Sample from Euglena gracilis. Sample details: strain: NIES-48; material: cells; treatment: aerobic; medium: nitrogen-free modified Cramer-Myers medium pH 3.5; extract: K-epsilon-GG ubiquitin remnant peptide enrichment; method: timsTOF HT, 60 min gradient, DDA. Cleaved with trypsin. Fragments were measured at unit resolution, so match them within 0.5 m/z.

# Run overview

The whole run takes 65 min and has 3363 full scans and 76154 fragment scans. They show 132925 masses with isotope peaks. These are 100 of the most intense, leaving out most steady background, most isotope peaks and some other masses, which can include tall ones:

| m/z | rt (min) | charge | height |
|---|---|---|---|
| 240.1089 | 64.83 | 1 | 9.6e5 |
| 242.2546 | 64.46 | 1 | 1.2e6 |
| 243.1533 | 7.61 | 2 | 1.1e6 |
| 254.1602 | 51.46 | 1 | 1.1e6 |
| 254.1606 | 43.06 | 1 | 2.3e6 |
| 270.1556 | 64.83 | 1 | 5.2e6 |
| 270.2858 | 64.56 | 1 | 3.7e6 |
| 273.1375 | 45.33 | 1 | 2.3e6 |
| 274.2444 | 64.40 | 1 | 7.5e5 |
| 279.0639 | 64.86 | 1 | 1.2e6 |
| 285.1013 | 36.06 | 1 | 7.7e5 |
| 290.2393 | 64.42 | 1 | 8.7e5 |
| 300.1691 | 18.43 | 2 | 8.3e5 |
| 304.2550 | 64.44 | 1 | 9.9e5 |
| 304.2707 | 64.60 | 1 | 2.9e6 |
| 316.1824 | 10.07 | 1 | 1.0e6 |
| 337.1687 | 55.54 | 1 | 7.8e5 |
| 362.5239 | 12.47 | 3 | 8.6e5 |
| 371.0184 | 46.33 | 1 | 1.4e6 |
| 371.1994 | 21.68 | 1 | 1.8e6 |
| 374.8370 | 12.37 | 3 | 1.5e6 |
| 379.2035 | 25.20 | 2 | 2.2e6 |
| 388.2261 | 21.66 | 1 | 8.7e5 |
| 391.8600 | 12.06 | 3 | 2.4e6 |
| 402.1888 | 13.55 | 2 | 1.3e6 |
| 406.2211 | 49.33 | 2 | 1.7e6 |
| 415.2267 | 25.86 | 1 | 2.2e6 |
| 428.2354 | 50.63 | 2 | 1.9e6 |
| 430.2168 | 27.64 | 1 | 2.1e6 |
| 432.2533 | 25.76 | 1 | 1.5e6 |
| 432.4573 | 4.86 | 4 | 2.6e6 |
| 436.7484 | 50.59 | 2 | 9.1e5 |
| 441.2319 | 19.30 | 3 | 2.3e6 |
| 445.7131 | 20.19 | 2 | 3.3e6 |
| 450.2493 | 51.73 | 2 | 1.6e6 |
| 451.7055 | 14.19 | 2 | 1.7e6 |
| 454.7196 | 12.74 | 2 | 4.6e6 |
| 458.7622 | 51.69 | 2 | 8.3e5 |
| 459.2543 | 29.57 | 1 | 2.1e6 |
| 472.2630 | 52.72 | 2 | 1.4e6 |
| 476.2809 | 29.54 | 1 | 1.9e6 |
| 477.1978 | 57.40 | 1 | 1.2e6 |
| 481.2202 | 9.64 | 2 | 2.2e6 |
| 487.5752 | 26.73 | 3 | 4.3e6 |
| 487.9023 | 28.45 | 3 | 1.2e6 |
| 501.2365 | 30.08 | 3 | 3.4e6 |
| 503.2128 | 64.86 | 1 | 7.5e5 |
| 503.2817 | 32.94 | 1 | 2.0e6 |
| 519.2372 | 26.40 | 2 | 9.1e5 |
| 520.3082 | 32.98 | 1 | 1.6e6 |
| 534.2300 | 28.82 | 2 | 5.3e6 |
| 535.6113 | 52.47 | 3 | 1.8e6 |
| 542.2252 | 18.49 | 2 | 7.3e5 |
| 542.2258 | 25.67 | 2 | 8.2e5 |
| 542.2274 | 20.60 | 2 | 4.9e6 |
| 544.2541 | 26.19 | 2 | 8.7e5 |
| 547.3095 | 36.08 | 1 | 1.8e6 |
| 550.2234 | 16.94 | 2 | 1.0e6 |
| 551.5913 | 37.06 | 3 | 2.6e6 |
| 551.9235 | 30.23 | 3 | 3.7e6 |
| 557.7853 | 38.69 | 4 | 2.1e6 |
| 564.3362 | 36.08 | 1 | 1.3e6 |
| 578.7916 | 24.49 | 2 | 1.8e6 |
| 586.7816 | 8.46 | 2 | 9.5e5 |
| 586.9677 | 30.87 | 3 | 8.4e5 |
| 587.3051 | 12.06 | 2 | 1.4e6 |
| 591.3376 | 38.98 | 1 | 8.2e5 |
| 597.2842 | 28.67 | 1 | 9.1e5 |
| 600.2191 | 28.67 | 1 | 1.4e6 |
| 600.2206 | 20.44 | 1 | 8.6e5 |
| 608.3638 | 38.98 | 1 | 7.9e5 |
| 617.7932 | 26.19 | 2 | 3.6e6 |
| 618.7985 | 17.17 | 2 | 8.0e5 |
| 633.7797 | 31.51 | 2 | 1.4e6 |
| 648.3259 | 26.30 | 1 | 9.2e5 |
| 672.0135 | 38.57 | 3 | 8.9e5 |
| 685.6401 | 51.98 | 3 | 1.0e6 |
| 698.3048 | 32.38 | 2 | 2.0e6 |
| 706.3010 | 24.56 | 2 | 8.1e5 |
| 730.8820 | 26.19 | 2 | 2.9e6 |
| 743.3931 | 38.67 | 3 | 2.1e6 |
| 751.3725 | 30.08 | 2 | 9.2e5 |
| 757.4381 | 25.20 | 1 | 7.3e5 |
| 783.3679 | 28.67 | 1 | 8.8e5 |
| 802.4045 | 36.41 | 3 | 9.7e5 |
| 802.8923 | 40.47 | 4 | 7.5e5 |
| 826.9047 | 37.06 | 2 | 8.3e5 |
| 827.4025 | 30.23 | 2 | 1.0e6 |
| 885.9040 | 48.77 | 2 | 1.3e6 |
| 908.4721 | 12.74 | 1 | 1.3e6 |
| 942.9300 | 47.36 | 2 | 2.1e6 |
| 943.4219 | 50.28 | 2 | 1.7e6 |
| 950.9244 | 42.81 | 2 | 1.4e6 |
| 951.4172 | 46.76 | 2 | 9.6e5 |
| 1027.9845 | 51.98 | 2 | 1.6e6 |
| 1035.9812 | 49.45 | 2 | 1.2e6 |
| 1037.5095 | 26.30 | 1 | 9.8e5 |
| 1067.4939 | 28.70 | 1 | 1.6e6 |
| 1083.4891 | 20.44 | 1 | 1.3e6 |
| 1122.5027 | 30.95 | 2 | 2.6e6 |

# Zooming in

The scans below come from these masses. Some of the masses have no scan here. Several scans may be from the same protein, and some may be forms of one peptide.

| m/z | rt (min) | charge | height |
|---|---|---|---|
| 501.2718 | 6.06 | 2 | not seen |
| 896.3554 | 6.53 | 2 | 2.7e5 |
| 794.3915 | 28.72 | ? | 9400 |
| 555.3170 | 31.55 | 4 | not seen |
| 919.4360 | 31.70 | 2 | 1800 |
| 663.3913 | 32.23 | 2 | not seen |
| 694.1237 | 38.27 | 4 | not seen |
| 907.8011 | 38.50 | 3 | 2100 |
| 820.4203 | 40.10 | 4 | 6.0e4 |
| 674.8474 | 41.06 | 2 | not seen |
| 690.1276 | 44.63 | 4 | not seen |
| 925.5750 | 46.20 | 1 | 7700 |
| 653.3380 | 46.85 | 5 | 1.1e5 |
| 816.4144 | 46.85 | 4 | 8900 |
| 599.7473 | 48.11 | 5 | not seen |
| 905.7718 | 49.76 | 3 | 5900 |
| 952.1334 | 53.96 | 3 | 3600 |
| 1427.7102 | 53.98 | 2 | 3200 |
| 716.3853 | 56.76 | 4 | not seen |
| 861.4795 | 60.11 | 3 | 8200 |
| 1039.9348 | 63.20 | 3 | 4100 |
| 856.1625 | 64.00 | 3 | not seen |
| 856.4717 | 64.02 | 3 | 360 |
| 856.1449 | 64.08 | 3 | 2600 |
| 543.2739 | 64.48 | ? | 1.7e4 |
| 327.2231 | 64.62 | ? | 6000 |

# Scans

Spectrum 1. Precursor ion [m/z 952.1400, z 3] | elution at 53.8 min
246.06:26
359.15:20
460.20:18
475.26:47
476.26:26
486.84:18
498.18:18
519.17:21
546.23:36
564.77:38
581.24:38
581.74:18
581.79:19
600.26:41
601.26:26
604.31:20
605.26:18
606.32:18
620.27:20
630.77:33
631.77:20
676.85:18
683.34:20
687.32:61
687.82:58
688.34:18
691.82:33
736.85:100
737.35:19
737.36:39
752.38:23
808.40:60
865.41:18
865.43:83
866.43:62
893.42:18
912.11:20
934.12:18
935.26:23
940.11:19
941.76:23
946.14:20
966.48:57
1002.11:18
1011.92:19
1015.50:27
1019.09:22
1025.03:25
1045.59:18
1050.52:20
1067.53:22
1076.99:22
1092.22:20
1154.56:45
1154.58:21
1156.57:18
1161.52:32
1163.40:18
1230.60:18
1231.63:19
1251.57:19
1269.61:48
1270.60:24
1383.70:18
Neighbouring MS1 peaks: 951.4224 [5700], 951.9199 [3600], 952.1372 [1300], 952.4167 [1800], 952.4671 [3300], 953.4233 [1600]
Leading candidate: NMITGTSQADAAVLVIDSTTGGFEAGISK
Certainty: secure
Protein: Elongation factor 1-alpha (TEF, P14963, Euglena gracilis)
Assigned peaks: 246.06 [b2], 359.15 [b3], 460.20 [b4], 475.26 [y5], 581.24 [b12++], 600.26 [b6-H2O], 604.31 [y6], 687.82 [b14++], 691.82 [y14++], 736.85 [b15++], 808.40 [y8], 865.43 [y9], 946.14 [precursor-H2O+++], 966.48 [y10], 1011.92 [y21++], 1050.52 [y11-NH3], 1067.53 [y11], 1154.56 [y12], 1161.52 [b12], 1251.57 [y13-H2O], 1269.61 [y13], 1270.60 [y13 M+1]

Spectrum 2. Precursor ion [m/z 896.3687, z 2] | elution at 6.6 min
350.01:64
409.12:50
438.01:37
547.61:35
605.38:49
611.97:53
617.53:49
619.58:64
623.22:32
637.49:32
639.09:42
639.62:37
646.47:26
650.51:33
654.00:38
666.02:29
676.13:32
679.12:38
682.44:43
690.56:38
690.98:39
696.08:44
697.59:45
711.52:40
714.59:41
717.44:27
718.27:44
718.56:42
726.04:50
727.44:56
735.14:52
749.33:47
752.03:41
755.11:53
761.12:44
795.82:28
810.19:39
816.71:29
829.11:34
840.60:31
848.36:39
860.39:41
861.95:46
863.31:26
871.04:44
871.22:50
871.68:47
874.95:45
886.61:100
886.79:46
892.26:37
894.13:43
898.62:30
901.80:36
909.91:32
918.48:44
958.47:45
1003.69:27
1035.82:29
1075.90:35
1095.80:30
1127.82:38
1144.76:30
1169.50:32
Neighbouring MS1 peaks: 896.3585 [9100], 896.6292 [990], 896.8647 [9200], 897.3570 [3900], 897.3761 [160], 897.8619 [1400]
Leading candidate: unidentified

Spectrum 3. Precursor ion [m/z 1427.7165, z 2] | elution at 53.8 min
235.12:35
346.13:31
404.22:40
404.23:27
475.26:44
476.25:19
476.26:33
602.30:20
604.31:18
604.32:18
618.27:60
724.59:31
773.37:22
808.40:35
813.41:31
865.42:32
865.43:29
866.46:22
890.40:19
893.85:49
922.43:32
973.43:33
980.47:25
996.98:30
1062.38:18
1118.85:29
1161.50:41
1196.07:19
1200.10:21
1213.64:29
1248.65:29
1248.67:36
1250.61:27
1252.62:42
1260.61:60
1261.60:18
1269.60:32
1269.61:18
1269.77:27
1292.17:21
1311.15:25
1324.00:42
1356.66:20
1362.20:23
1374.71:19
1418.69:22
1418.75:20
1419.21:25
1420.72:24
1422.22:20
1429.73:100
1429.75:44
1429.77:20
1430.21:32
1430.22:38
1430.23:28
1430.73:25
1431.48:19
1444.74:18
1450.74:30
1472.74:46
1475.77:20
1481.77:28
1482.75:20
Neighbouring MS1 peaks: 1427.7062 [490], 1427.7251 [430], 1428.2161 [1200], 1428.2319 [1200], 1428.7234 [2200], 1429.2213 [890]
Same neutral mass as scan 1, at another charge and at about the same time. The peaks in common include that scan's b12, y5, y6, y8, y9 and y13.
Leading candidate: NMITGTSQADAAVLVIDSTTGGFEAGISK
Certainty: probable
Protein: Elongation factor 1-alpha (TEF, P14963, Euglena gracilis)
Assigned peaks: 404.22 [y4], 475.26 [y5], 476.25 [y5 M+1], 604.32 [y6], 618.27 [b6], 808.40 [y8], 865.42 [y9], 1062.38 [a11], 1161.50 [b12], 1248.67 [y26++], 1260.61 [b13], 1261.60 [b13 M+1], 1269.60 [y13], 1356.66 [b14-NH3], 1418.69 [precursor-H2O++], 1444.74 [a15], 1472.74 [b15], 1481.77 [y15], 1482.75 [y15 M+1]

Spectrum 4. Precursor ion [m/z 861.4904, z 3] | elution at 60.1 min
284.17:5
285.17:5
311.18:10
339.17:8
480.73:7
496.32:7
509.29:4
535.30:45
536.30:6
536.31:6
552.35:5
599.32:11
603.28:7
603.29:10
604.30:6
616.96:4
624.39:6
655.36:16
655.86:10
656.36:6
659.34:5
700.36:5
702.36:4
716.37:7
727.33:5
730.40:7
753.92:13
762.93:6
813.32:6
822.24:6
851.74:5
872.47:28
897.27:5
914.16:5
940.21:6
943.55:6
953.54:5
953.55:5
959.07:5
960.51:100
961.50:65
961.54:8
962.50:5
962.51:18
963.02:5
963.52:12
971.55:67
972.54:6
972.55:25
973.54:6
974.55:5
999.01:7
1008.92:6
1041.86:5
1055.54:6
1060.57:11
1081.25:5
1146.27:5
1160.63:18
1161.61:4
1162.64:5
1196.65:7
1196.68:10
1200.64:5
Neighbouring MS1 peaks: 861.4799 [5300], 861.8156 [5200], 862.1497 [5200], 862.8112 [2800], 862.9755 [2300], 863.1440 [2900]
Leading candidate: LLGVLSM[+15.9949]AAVPAGLITVPFIENVNK
Certainty: probable
Protein: Cytochrome b6-f complex subunit 4, chloroplastic (petD, Q84TU6, Euglena gracilis)
Assigned peaks: 284.17 [b3], 480.73 [y8++], 496.32 [b5], 535.30 [b11++], 599.32 [b13++], 603.29 [y5], 655.36 [b14++], 716.37 [y6], 730.40 [b7], 753.92 [b16-H2O++ or b16-NH3++], 872.47 [b9], 953.54 [b10-H2O], 960.51 [y8], 961.50 [y8 M+1], 971.55 [b10], 972.54 [b10 M+1], 1160.63 [y10], 1196.68 [b13]

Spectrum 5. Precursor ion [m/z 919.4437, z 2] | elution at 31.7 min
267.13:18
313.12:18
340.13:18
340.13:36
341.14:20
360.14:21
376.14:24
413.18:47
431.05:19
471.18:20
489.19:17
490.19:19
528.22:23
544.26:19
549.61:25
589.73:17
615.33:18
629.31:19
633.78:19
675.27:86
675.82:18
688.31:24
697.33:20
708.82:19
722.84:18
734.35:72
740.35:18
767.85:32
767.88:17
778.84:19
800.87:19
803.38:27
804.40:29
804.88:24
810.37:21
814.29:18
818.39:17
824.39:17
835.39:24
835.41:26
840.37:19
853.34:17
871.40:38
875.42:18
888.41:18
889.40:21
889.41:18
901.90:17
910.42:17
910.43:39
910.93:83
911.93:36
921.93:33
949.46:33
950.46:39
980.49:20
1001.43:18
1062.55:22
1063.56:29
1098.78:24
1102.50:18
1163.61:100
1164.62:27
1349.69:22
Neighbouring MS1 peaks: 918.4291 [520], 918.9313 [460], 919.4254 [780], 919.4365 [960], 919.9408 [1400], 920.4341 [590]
Leading candidate: TMAGGAWTLNTGNSTTVR
Certainty: probable
Protein: 60S large subunit ribosomal protein eL43 (A0A7L5NUA1, Euglena gracilis)
Assigned peaks: 471.18 [b6-H2O], 489.19 [b6], 675.27 [b7], 734.35 [y7], 767.85 [y15++], 803.38 [y16++], 818.39 [y8-NH3], 835.41 [y8], 871.40 [b9-H2O], 889.40 [b9], 910.43 [precursor-H2O++], 949.46 [y9], 1062.55 [y10], 1163.61 [y11], 1164.62 [y11 M+1], 1349.69 [y12]

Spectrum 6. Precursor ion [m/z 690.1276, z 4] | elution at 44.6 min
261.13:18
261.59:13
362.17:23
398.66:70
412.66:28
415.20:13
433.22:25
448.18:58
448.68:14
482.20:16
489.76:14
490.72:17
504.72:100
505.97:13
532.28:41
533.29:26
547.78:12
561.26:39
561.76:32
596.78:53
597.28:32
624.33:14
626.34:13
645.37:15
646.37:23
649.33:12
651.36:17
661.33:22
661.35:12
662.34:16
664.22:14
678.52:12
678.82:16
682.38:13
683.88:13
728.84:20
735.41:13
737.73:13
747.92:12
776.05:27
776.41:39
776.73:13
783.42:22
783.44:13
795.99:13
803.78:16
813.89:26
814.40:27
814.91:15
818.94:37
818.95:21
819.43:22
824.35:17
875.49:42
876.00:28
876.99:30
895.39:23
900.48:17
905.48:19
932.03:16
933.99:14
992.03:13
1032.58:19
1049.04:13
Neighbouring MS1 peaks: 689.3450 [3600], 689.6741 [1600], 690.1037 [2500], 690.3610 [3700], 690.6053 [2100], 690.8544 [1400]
Leading candidate: DGQTREHALLAYTLGVKQMIVATNK
Certainty: secure
Protein: Elongation factor 1-alpha (TEF, P14963, Euglena gracilis)
Assigned peaks: 261.13 [y2], 362.17 [y3], 412.66 [b7++], 415.20 [y4-H2O], 433.22 [y4], 448.18 [b8++], 504.72 [b9++], 532.28 [y5], 561.26 [b10++], 596.78 [b11++], 645.37 [y6], 651.36 [y12++], 678.82 [b12++], 728.84 [b13++], 776.41 [y7], 783.42 [y14++], 813.89 [b15++], 818.94 [y15++], 824.35 [b7], 875.49 [y16++], 895.39 [b8], 932.03 [y17++], 1032.58 [y9]

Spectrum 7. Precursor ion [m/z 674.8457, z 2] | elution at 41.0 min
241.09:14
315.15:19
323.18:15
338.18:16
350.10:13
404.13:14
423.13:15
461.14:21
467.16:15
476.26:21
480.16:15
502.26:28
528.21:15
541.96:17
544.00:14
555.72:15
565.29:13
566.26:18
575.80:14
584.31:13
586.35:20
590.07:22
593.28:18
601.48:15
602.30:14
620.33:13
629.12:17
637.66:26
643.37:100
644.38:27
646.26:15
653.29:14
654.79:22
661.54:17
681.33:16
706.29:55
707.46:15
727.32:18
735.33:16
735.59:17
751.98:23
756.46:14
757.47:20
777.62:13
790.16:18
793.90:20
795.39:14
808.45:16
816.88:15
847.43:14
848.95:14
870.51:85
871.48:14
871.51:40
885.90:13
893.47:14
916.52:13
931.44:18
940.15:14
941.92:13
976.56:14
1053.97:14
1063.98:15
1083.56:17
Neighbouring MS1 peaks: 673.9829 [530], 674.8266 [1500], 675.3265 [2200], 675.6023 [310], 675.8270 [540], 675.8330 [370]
Leading candidate: DSFENLGAQLVR
Certainty: probable
Protein: Chaperonin CPN60, mitochondrial (HSP60, Q39727, Euglena gracilis)
Assigned peaks: 350.10 [b3], 461.14 [b4-H2O], 586.35 [y5], 593.28 [b5], 643.37 [y6], 644.38 [y6 M+1], 706.29 [b6], 707.46 [b6 M+1], 756.46 [y7], 870.51 [y8], 871.48 [y8 M+1]

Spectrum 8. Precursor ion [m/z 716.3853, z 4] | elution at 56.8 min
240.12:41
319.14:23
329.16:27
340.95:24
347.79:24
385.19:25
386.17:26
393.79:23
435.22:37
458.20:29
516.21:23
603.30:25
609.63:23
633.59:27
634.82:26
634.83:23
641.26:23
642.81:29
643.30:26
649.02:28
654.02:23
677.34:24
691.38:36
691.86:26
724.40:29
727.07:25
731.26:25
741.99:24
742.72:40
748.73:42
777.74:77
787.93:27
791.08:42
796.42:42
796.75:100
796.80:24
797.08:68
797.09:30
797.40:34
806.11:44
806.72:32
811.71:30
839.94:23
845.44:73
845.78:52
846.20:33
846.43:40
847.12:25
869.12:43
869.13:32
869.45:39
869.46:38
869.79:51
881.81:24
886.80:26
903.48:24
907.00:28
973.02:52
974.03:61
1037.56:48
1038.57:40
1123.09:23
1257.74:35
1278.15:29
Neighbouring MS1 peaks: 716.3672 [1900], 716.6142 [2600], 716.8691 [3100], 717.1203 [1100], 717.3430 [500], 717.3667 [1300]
Leading candidate: GTVAFGSGLQGWAFTLVRFARMYAKK
Certainty: probable
Protein: Elongation factor 2 (EF2, Q9M655, Euglena gracilis)
Assigned peaks: 240.12 [b3-H2O], 329.16 [b4], 458.20 [b5-H2O], 677.34 [b8], 691.86 [y17+++ or y11++], 741.99 [b21+++], 748.73 [y19+++], 777.74 [y20+++], 796.42 [y6], 797.40 [b16++], 845.78 [y22+++], 869.45 [y23+++], 973.02 [y16++], 1037.56 [y17++]

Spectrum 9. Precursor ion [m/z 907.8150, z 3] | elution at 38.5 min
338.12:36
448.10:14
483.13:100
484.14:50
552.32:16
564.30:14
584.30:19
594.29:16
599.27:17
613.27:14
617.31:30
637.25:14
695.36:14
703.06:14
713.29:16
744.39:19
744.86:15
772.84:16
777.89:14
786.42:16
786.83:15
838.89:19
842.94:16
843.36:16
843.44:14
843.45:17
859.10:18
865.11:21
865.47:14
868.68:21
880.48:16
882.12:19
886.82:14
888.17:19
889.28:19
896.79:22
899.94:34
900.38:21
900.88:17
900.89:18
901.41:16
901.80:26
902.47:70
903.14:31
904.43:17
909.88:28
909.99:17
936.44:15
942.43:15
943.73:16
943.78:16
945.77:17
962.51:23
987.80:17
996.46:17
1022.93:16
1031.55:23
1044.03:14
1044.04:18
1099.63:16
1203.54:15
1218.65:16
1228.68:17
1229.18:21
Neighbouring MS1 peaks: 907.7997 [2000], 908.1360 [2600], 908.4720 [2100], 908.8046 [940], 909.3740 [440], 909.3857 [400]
Leading candidate: EHALLAYTLGVKQM[+15.9949]IVATNKFDDK
Certainty: probable
Protein: Elongation factor 1-alpha (TEF, P14963, Euglena gracilis)
Assigned peaks: 338.12 [b3], 564.30 [b5], 617.31 [b6-H2O], 713.29 [y12++ or b13++], 786.42 [b14++], 842.94 [b15++], 903.14 [y16-H2O++], 962.51 [y17++], 1044.04 [y18++], 1099.63 [b20++]

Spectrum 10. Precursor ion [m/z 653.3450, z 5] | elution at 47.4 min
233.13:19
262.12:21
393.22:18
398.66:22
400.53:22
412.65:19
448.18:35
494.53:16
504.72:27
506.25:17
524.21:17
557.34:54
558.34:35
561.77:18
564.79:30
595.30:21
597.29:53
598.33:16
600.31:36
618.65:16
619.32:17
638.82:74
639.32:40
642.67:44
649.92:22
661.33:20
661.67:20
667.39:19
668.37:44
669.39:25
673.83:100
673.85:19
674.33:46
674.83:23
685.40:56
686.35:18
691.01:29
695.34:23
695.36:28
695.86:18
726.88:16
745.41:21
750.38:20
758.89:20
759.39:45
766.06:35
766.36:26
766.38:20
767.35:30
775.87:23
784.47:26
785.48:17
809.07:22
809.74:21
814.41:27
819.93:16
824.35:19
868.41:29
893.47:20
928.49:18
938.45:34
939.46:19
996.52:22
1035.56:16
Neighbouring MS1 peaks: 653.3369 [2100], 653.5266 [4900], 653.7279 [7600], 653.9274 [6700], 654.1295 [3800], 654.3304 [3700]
Relative to scan 6, this peptide measures about 505.21 Da heavier. The peaks in common include scan 6's b7, b7++, b8++ and b9++. Moved by the same mass: that scan's y2 to 766.36 (y6 here), y4 to 938.45 (y8 here).
Leading candidate: DGQTREHALLAYTLGVKQMIVATNKFDDK
Certainty: secure
Protein: Elongation factor 1-alpha (TEF, P14963, Euglena gracilis)
Assigned peaks: 262.12 [y2], 412.65 [b7++], 448.18 [b8++], 504.72 [b9++], 506.25 [y4-H2O], 524.21 [y4], 649.92 [precursor-H2O^5], 766.36 [y6], 824.35 [b7], 938.45 [y8], 939.46 [y8 M+1]

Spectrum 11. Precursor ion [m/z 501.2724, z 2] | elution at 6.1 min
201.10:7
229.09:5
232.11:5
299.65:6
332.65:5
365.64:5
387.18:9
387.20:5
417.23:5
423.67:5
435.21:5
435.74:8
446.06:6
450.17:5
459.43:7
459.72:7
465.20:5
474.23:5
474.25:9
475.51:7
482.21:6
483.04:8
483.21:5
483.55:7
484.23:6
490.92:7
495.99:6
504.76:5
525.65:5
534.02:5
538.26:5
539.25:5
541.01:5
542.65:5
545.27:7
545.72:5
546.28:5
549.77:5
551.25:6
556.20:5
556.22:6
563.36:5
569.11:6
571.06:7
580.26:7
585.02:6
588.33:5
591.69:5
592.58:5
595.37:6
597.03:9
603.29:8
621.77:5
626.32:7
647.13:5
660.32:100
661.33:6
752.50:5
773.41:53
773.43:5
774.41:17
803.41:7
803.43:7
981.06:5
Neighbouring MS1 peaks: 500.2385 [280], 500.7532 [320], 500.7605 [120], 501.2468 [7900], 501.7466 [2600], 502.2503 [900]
Leading candidate: EVLGEK[+114.0429]GR
Certainty: secure
Protein: 40S ribosomal protein S3 (A0A7L5NVN2, Euglena gracilis)
Assigned peaks: 201.10 [a2], 229.09 [b2], 232.11 [y2], 387.18 [y6++], 474.25 [y3], 603.29 [y4], 660.32 [y5], 661.33 [y5 M+1], 773.41 [y6]

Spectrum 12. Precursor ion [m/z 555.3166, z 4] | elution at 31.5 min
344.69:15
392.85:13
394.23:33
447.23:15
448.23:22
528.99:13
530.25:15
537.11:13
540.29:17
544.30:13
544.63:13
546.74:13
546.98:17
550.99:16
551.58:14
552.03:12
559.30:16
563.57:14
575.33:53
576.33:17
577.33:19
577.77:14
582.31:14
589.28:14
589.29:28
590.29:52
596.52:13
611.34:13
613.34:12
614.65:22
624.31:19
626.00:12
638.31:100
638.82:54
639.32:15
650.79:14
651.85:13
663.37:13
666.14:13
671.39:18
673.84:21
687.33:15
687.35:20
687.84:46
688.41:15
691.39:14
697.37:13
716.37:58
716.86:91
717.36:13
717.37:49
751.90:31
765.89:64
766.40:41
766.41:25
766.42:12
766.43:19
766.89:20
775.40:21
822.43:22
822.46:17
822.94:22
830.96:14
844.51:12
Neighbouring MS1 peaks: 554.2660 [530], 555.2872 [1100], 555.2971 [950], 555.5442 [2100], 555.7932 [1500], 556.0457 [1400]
Leading candidate: FAVRDMRQTVAVGVIKSVNK
Certainty: secure
Protein: a variant or close relative of Elongation factor 1-alpha (TEF, P14963, Euglena gracilis)
Assigned peaks: 394.23 [y7++], 447.23 [y4], 575.33 [y5], 576.33 [y5 M+1], 589.29 [b5], 638.31 [b11++], 687.84 [b12++], 716.86 [b13++], 765.89 [b14++], 822.43 [b15++], 844.51 [y8]

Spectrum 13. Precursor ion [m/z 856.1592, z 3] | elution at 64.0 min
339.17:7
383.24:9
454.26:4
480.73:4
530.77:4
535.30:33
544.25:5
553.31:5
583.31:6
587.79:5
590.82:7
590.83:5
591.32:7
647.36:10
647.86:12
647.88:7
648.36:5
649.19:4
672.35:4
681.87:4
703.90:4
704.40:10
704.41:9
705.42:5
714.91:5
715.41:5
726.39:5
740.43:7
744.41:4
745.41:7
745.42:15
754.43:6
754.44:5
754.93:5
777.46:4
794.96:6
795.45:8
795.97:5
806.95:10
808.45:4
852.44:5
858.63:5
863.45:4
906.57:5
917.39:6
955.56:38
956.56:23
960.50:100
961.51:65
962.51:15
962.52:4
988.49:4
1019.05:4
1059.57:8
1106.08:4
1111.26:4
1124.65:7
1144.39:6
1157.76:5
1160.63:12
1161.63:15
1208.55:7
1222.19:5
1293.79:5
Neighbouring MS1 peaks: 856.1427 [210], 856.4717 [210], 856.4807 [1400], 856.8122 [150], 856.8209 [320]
Compared with scan 4, this peptide measures about 15.99 Da lighter. The peaks in common include that scan's y8, y8++ and y10. Moved by the same mass, divided by the ion's charge: that scan's b10 to 955.56, b13++ to 590.82.
Leading candidate: LLGVLSMAAVPAGLITVPFIENVNK
Certainty: probable
Protein: Cytochrome b6-f complex subunit 4, chloroplastic (petD, Q84TU6, Euglena gracilis)
Assigned peaks: 383.24 [b4], 480.73 [y8++], 583.31 [b6], 590.82 [b13++], 647.86 [b14++], 704.40 [b15++], 745.42 [b16-H2O++], 754.43 [b16++], 806.95 [y15++], 863.45 [y7], 955.56 [b10], 956.56 [b10 M+1], 960.50 [y8], 961.51 [y8 M+1], 1059.57 [y9], 1160.63 [y10], 1161.63 [y23-H2O++], 1293.79 [b14]

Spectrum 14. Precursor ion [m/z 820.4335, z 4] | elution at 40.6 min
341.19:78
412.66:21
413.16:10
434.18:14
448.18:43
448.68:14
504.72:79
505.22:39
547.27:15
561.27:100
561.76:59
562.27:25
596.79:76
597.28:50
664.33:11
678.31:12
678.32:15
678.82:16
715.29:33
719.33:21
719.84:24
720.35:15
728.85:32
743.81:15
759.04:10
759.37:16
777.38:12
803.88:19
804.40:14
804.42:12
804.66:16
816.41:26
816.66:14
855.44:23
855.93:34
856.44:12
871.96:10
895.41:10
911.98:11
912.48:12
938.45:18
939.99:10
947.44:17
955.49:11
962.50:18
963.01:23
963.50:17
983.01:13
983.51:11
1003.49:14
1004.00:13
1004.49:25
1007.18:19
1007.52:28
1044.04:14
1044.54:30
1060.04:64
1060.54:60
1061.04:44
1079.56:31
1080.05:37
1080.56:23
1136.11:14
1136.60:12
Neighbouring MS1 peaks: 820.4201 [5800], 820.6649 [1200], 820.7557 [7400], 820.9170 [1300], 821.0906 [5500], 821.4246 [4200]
Against scan 10, this peptide measures about 16.02 Da heavier. The peaks in common include that scan's b7++, b8++, b9++ and y8.
Leading candidate: DGQTREHALLAYTLGVKQM[+15.9949]IVATNKFDDK
Certainty: probable
Protein: Elongation factor 1-alpha (TEF, P14963, Euglena gracilis)
Assigned peaks: 412.66 [b7++], 448.18 [b8++], 504.72 [b9++], 561.27 [b10++], 596.79 [b11++], 678.32 [b12++], 728.85 [b13++], 855.93 [y15++], 895.41 [b8], 912.48 [y16++], 938.45 [y8], 962.50 [y17++], 1044.04 [y18++], 1080.05 [y19++], 1136.11 [y20++]

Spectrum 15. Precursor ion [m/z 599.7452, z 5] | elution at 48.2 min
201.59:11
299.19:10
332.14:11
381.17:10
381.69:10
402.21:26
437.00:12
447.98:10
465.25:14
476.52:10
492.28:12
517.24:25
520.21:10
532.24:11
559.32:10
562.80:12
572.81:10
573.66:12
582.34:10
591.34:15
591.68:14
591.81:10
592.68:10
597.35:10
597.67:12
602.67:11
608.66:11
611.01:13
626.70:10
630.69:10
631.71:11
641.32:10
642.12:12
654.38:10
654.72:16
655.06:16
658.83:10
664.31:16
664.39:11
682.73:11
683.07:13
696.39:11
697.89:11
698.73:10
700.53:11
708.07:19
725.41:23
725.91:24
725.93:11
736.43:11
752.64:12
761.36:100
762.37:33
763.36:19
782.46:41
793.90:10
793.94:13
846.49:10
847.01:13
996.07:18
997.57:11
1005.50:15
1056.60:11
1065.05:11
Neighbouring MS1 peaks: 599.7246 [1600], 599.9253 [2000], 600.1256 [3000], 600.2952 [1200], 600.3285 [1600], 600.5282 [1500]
Leading candidate: AVRHVYLRQGVLGIKVSIMLPFDPTGK
Certainty: secure
Protein: 40S ribosomal protein S3 (A0A7L5NVN2, Euglena gracilis)
Assigned peaks: 201.59 [y4++], 299.19 [a3], 381.17 [y7++], 402.21 [y4], 517.24 [y5], 664.31 [y6], 725.91 [b13++], 761.36 [y7], 762.37 [y7 M+1], 782.46 [b14++], 846.49 [b15++], 996.07 [b18++], 1005.50 [y9]

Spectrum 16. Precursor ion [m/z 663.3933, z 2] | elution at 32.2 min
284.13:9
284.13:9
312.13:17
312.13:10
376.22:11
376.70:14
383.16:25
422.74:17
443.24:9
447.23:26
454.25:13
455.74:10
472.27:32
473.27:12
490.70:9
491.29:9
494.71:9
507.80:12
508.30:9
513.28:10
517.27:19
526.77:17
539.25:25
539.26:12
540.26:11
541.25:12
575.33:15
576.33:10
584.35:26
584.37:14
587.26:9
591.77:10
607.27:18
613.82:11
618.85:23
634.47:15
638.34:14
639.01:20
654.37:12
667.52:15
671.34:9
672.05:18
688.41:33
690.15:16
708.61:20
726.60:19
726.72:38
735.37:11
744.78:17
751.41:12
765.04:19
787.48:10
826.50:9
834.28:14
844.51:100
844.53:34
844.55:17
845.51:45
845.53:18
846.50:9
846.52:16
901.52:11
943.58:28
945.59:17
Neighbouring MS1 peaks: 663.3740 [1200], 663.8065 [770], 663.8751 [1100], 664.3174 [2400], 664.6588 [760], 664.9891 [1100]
Relative to scan 12, the neutral mass is about 892.47 Da lighter. The peaks in common include that scan's y4, y5 and y8.
Leading candidate: [-17.0265]-QTVAVGVIKSVNK
Certainty: secure
Protein: Elongation factor 1-alpha (TEF, P14963, Euglena gracilis)
Assigned peaks: 284.13 [a3], 312.13 [b3], 383.16 [b4], 422.74 [y8++], 447.23 [y4], 454.25 [a5], 472.27 [y9++], 507.80 [y10++], 539.25 [b6], 575.33 [y5], 638.34 [b7], 654.37 [precursor-H2O++], 671.34 [y6-NH3], 688.41 [y6], 751.41 [b8], 787.48 [y7], 826.50 [y8-H2O], 844.51 [y8], 943.58 [y9]

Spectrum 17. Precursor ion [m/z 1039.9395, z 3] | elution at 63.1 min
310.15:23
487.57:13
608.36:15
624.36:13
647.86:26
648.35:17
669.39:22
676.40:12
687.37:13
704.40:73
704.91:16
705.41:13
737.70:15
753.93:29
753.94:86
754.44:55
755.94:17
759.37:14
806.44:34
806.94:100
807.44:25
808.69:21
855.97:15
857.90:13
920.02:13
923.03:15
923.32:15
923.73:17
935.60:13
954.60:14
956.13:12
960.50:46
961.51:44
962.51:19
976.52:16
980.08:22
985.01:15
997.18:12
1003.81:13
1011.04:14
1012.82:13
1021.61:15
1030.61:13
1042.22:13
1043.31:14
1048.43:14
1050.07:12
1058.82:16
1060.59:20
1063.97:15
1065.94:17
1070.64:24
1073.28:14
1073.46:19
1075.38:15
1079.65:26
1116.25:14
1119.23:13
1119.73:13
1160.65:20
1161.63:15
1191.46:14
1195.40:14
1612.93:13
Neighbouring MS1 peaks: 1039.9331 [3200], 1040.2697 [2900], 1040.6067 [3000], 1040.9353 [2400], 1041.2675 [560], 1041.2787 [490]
Compared with scan 13, this peptide measures about 551.34 Da heavier. The peaks in common include scan 13's y8, y10 and y15++. Moved by the same mass, divided by the ion's charge: that scan's b14++ to 923.03 (b19++ here), b15++ to 980.08 (b20++ here).
Leading candidate: VIPNKLLGVLSMAAVPAGLITVPFIENVNK
Certainty: probable
Protein: Cytochrome b6-f complex subunit 4, chloroplastic (petD, Q84TU6, Euglena gracilis)
Assigned peaks: 310.15 [b3], 648.35 [b6-NH3], 704.40 [b14++], 753.94 [b15++], 806.94 [y15++], 855.97 [y16++], 923.03 [b19++], 960.50 [y8], 980.08 [b20++], 1030.61 [b10-NH3 or b21++], 1070.64 [b22-H2O++], 1079.65 [b22++], 1119.23 [b23-H2O++], 1160.65 [y10], 1161.63 [y10 M+1]

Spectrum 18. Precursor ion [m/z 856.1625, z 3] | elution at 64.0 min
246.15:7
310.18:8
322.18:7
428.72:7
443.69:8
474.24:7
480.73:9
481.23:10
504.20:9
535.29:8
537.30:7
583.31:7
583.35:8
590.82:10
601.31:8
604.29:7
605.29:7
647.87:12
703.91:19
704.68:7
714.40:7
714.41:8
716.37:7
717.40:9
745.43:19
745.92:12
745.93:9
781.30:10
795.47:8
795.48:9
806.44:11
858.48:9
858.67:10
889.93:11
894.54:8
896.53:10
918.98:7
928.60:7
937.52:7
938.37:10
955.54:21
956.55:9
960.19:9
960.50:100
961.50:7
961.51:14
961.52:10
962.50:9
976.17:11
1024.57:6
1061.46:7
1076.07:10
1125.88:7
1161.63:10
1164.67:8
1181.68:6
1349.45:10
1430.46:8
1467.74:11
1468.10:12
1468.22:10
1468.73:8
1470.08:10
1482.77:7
The same precursor as scan 13 and at about the same time. Shared peaks include that scan's b6, b10, b13++, b14++, b15++, y8 and y8++.
Leading candidate: LLGVLSMAAVPAGLITVPFIENVNK
Certainty: probable
Protein: Cytochrome b6-f complex subunit 4, chloroplastic (petD, Q84TU6, Euglena gracilis)
Assigned peaks: 474.24 [y4], 480.73 [y8++], 583.35 [b6], 590.82 [b13++], 647.87 [b14++], 703.91 [b15++], 714.41 [b7], 716.37 [y6], 745.43 [b16-H2O++], 806.44 [y15++], 937.52 [b10-H2O], 955.54 [b10], 956.55 [b10 M+1], 960.50 [y8], 961.50 [y8 M+1], 1024.57 [a11], 1161.63 [y23-H2O++]

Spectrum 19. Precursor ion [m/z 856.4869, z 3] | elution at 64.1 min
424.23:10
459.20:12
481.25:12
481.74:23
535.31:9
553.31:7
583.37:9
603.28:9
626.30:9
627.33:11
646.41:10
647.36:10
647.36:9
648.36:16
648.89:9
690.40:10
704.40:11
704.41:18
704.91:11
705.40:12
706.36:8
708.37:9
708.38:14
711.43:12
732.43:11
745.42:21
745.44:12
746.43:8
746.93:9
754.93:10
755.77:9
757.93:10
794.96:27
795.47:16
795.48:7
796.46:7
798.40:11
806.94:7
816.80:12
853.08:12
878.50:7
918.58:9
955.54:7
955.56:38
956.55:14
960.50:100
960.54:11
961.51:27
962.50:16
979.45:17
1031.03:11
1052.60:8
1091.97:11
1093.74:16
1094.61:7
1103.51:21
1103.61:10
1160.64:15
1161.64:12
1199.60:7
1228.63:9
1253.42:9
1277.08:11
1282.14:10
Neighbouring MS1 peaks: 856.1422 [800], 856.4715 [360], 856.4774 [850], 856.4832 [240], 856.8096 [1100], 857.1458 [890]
Leading candidate: unassigned

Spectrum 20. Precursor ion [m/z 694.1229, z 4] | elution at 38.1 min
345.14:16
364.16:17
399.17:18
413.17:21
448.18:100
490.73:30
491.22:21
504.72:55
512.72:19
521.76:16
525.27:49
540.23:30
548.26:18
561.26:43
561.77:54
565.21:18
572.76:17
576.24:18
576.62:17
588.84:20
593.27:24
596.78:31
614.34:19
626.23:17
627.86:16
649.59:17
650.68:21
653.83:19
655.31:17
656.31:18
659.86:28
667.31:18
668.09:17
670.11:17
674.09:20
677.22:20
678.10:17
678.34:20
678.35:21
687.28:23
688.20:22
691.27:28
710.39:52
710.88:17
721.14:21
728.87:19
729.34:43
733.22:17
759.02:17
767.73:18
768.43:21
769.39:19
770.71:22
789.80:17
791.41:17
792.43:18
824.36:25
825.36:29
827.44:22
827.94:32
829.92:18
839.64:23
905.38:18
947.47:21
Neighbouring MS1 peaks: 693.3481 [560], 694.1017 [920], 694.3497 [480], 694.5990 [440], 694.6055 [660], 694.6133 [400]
Against scan 6, this peptide measures about 15.98 Da heavier. Shared peaks include scan 6's b7, b8++, b9++, b11++, b12++ and b13++. Shifted by that mass: scan 6's y7 to 792.43.
Leading candidate: DGQTREHALLAYTLGVKQM[+15.9949]IVATNK
Certainty: probable
Protein: Elongation factor 1-alpha (TEF, P14963, Euglena gracilis)
Assigned peaks: 448.18 [b8++], 504.72 [b9++], 540.23 [b5-H2O], 561.77 [b10++], 596.78 [b11++], 678.35 [b12++], 687.28 [b6], 710.39 [y13++ or b19+++], 729.34 [b13++], 792.43 [y7], 824.36 [b7]

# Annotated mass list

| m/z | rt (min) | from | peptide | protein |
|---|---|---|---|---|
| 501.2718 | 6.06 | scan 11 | EVLGEK[+114.0429]GR | 40S ribosomal protein S3 (A0A7L5NVN2) |
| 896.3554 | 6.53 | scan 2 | unknown | - |
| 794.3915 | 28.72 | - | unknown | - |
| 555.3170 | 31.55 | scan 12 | FAVRDMRQTVAVGVIKSVNK | a variant or close relative of TEF |
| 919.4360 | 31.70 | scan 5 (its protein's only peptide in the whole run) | TMAGGAWTLNTGNSTTVR | 60S large subunit ribosomal protein eL43 (A0A7L5NUA1) (rests on one peptide) |
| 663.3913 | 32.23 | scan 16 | [-17.0265]-QTVAVGVIKSVNK | TEF |
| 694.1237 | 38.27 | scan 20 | DGQTREHALLAYTLGVKQM[+15.9949]IVATNK | TEF |
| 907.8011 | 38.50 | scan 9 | EHALLAYTLGVKQM[+15.9949]IVATNKFDDK | TEF |
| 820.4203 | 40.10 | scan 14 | DGQTREHALLAYTLGVKQM[+15.9949]IVATNKFDDK | TEF |
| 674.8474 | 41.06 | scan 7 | DSFENLGAQLVR | HSP60 |
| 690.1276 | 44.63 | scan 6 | DGQTREHALLAYTLGVKQMIVATNK | TEF |
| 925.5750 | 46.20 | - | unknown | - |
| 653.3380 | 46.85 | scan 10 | DGQTREHALLAYTLGVKQMIVATNKFDDK | TEF |
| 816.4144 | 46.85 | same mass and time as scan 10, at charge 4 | DGQTREHALLAYTLGVKQMIVATNKFDDK | TEF |
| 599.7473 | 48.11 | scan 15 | AVRHVYLRQGVLGIKVSIMLPFDPTGK | 40S ribosomal protein S3 (A0A7L5NVN2) |
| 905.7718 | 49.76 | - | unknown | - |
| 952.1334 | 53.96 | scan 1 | NMITGTSQADAAVLVIDSTTGGFEAGISK | TEF |
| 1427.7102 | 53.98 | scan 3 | NMITGTSQADAAVLVIDSTTGGFEAGISK | TEF |
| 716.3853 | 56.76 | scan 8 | GTVAFGSGLQGWAFTLVRFARMYAKK | EF2 |
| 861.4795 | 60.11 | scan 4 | LLGVLSM[+15.9949]AAVPAGLITVPFIENVNK | petD |
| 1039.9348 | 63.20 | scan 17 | VIPNKLLGVLSMAAVPAGLITVPFIENVNK | petD |
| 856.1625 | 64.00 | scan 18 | LLGVLSMAAVPAGLITVPFIENVNK | petD |
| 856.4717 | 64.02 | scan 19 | unknown | - |
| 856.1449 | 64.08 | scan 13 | LLGVLSMAAVPAGLITVPFIENVNK | petD |
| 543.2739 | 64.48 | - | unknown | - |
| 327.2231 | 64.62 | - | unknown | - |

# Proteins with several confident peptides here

- Scans 1, 3, 6, 9, 10, 12, 14, 16 and 20: 6 peptides of Elongation factor 1-alpha (TEF, P14963, Euglena gracilis) or of its close relatives.
- Scans 4, 13, 17 and 18: 2 peptides of Cytochrome b6-f complex subunit 4, chloroplastic (petD, Q84TU6, Euglena gracilis). These scans cover residues 103-132 of its 173 residues.
- Scans 11 and 15: 2 peptides of 40S ribosomal protein S3 (A0A7L5NVN2, Euglena gracilis). These scans cover residues 59-66 and 173-199 of its 220 residues.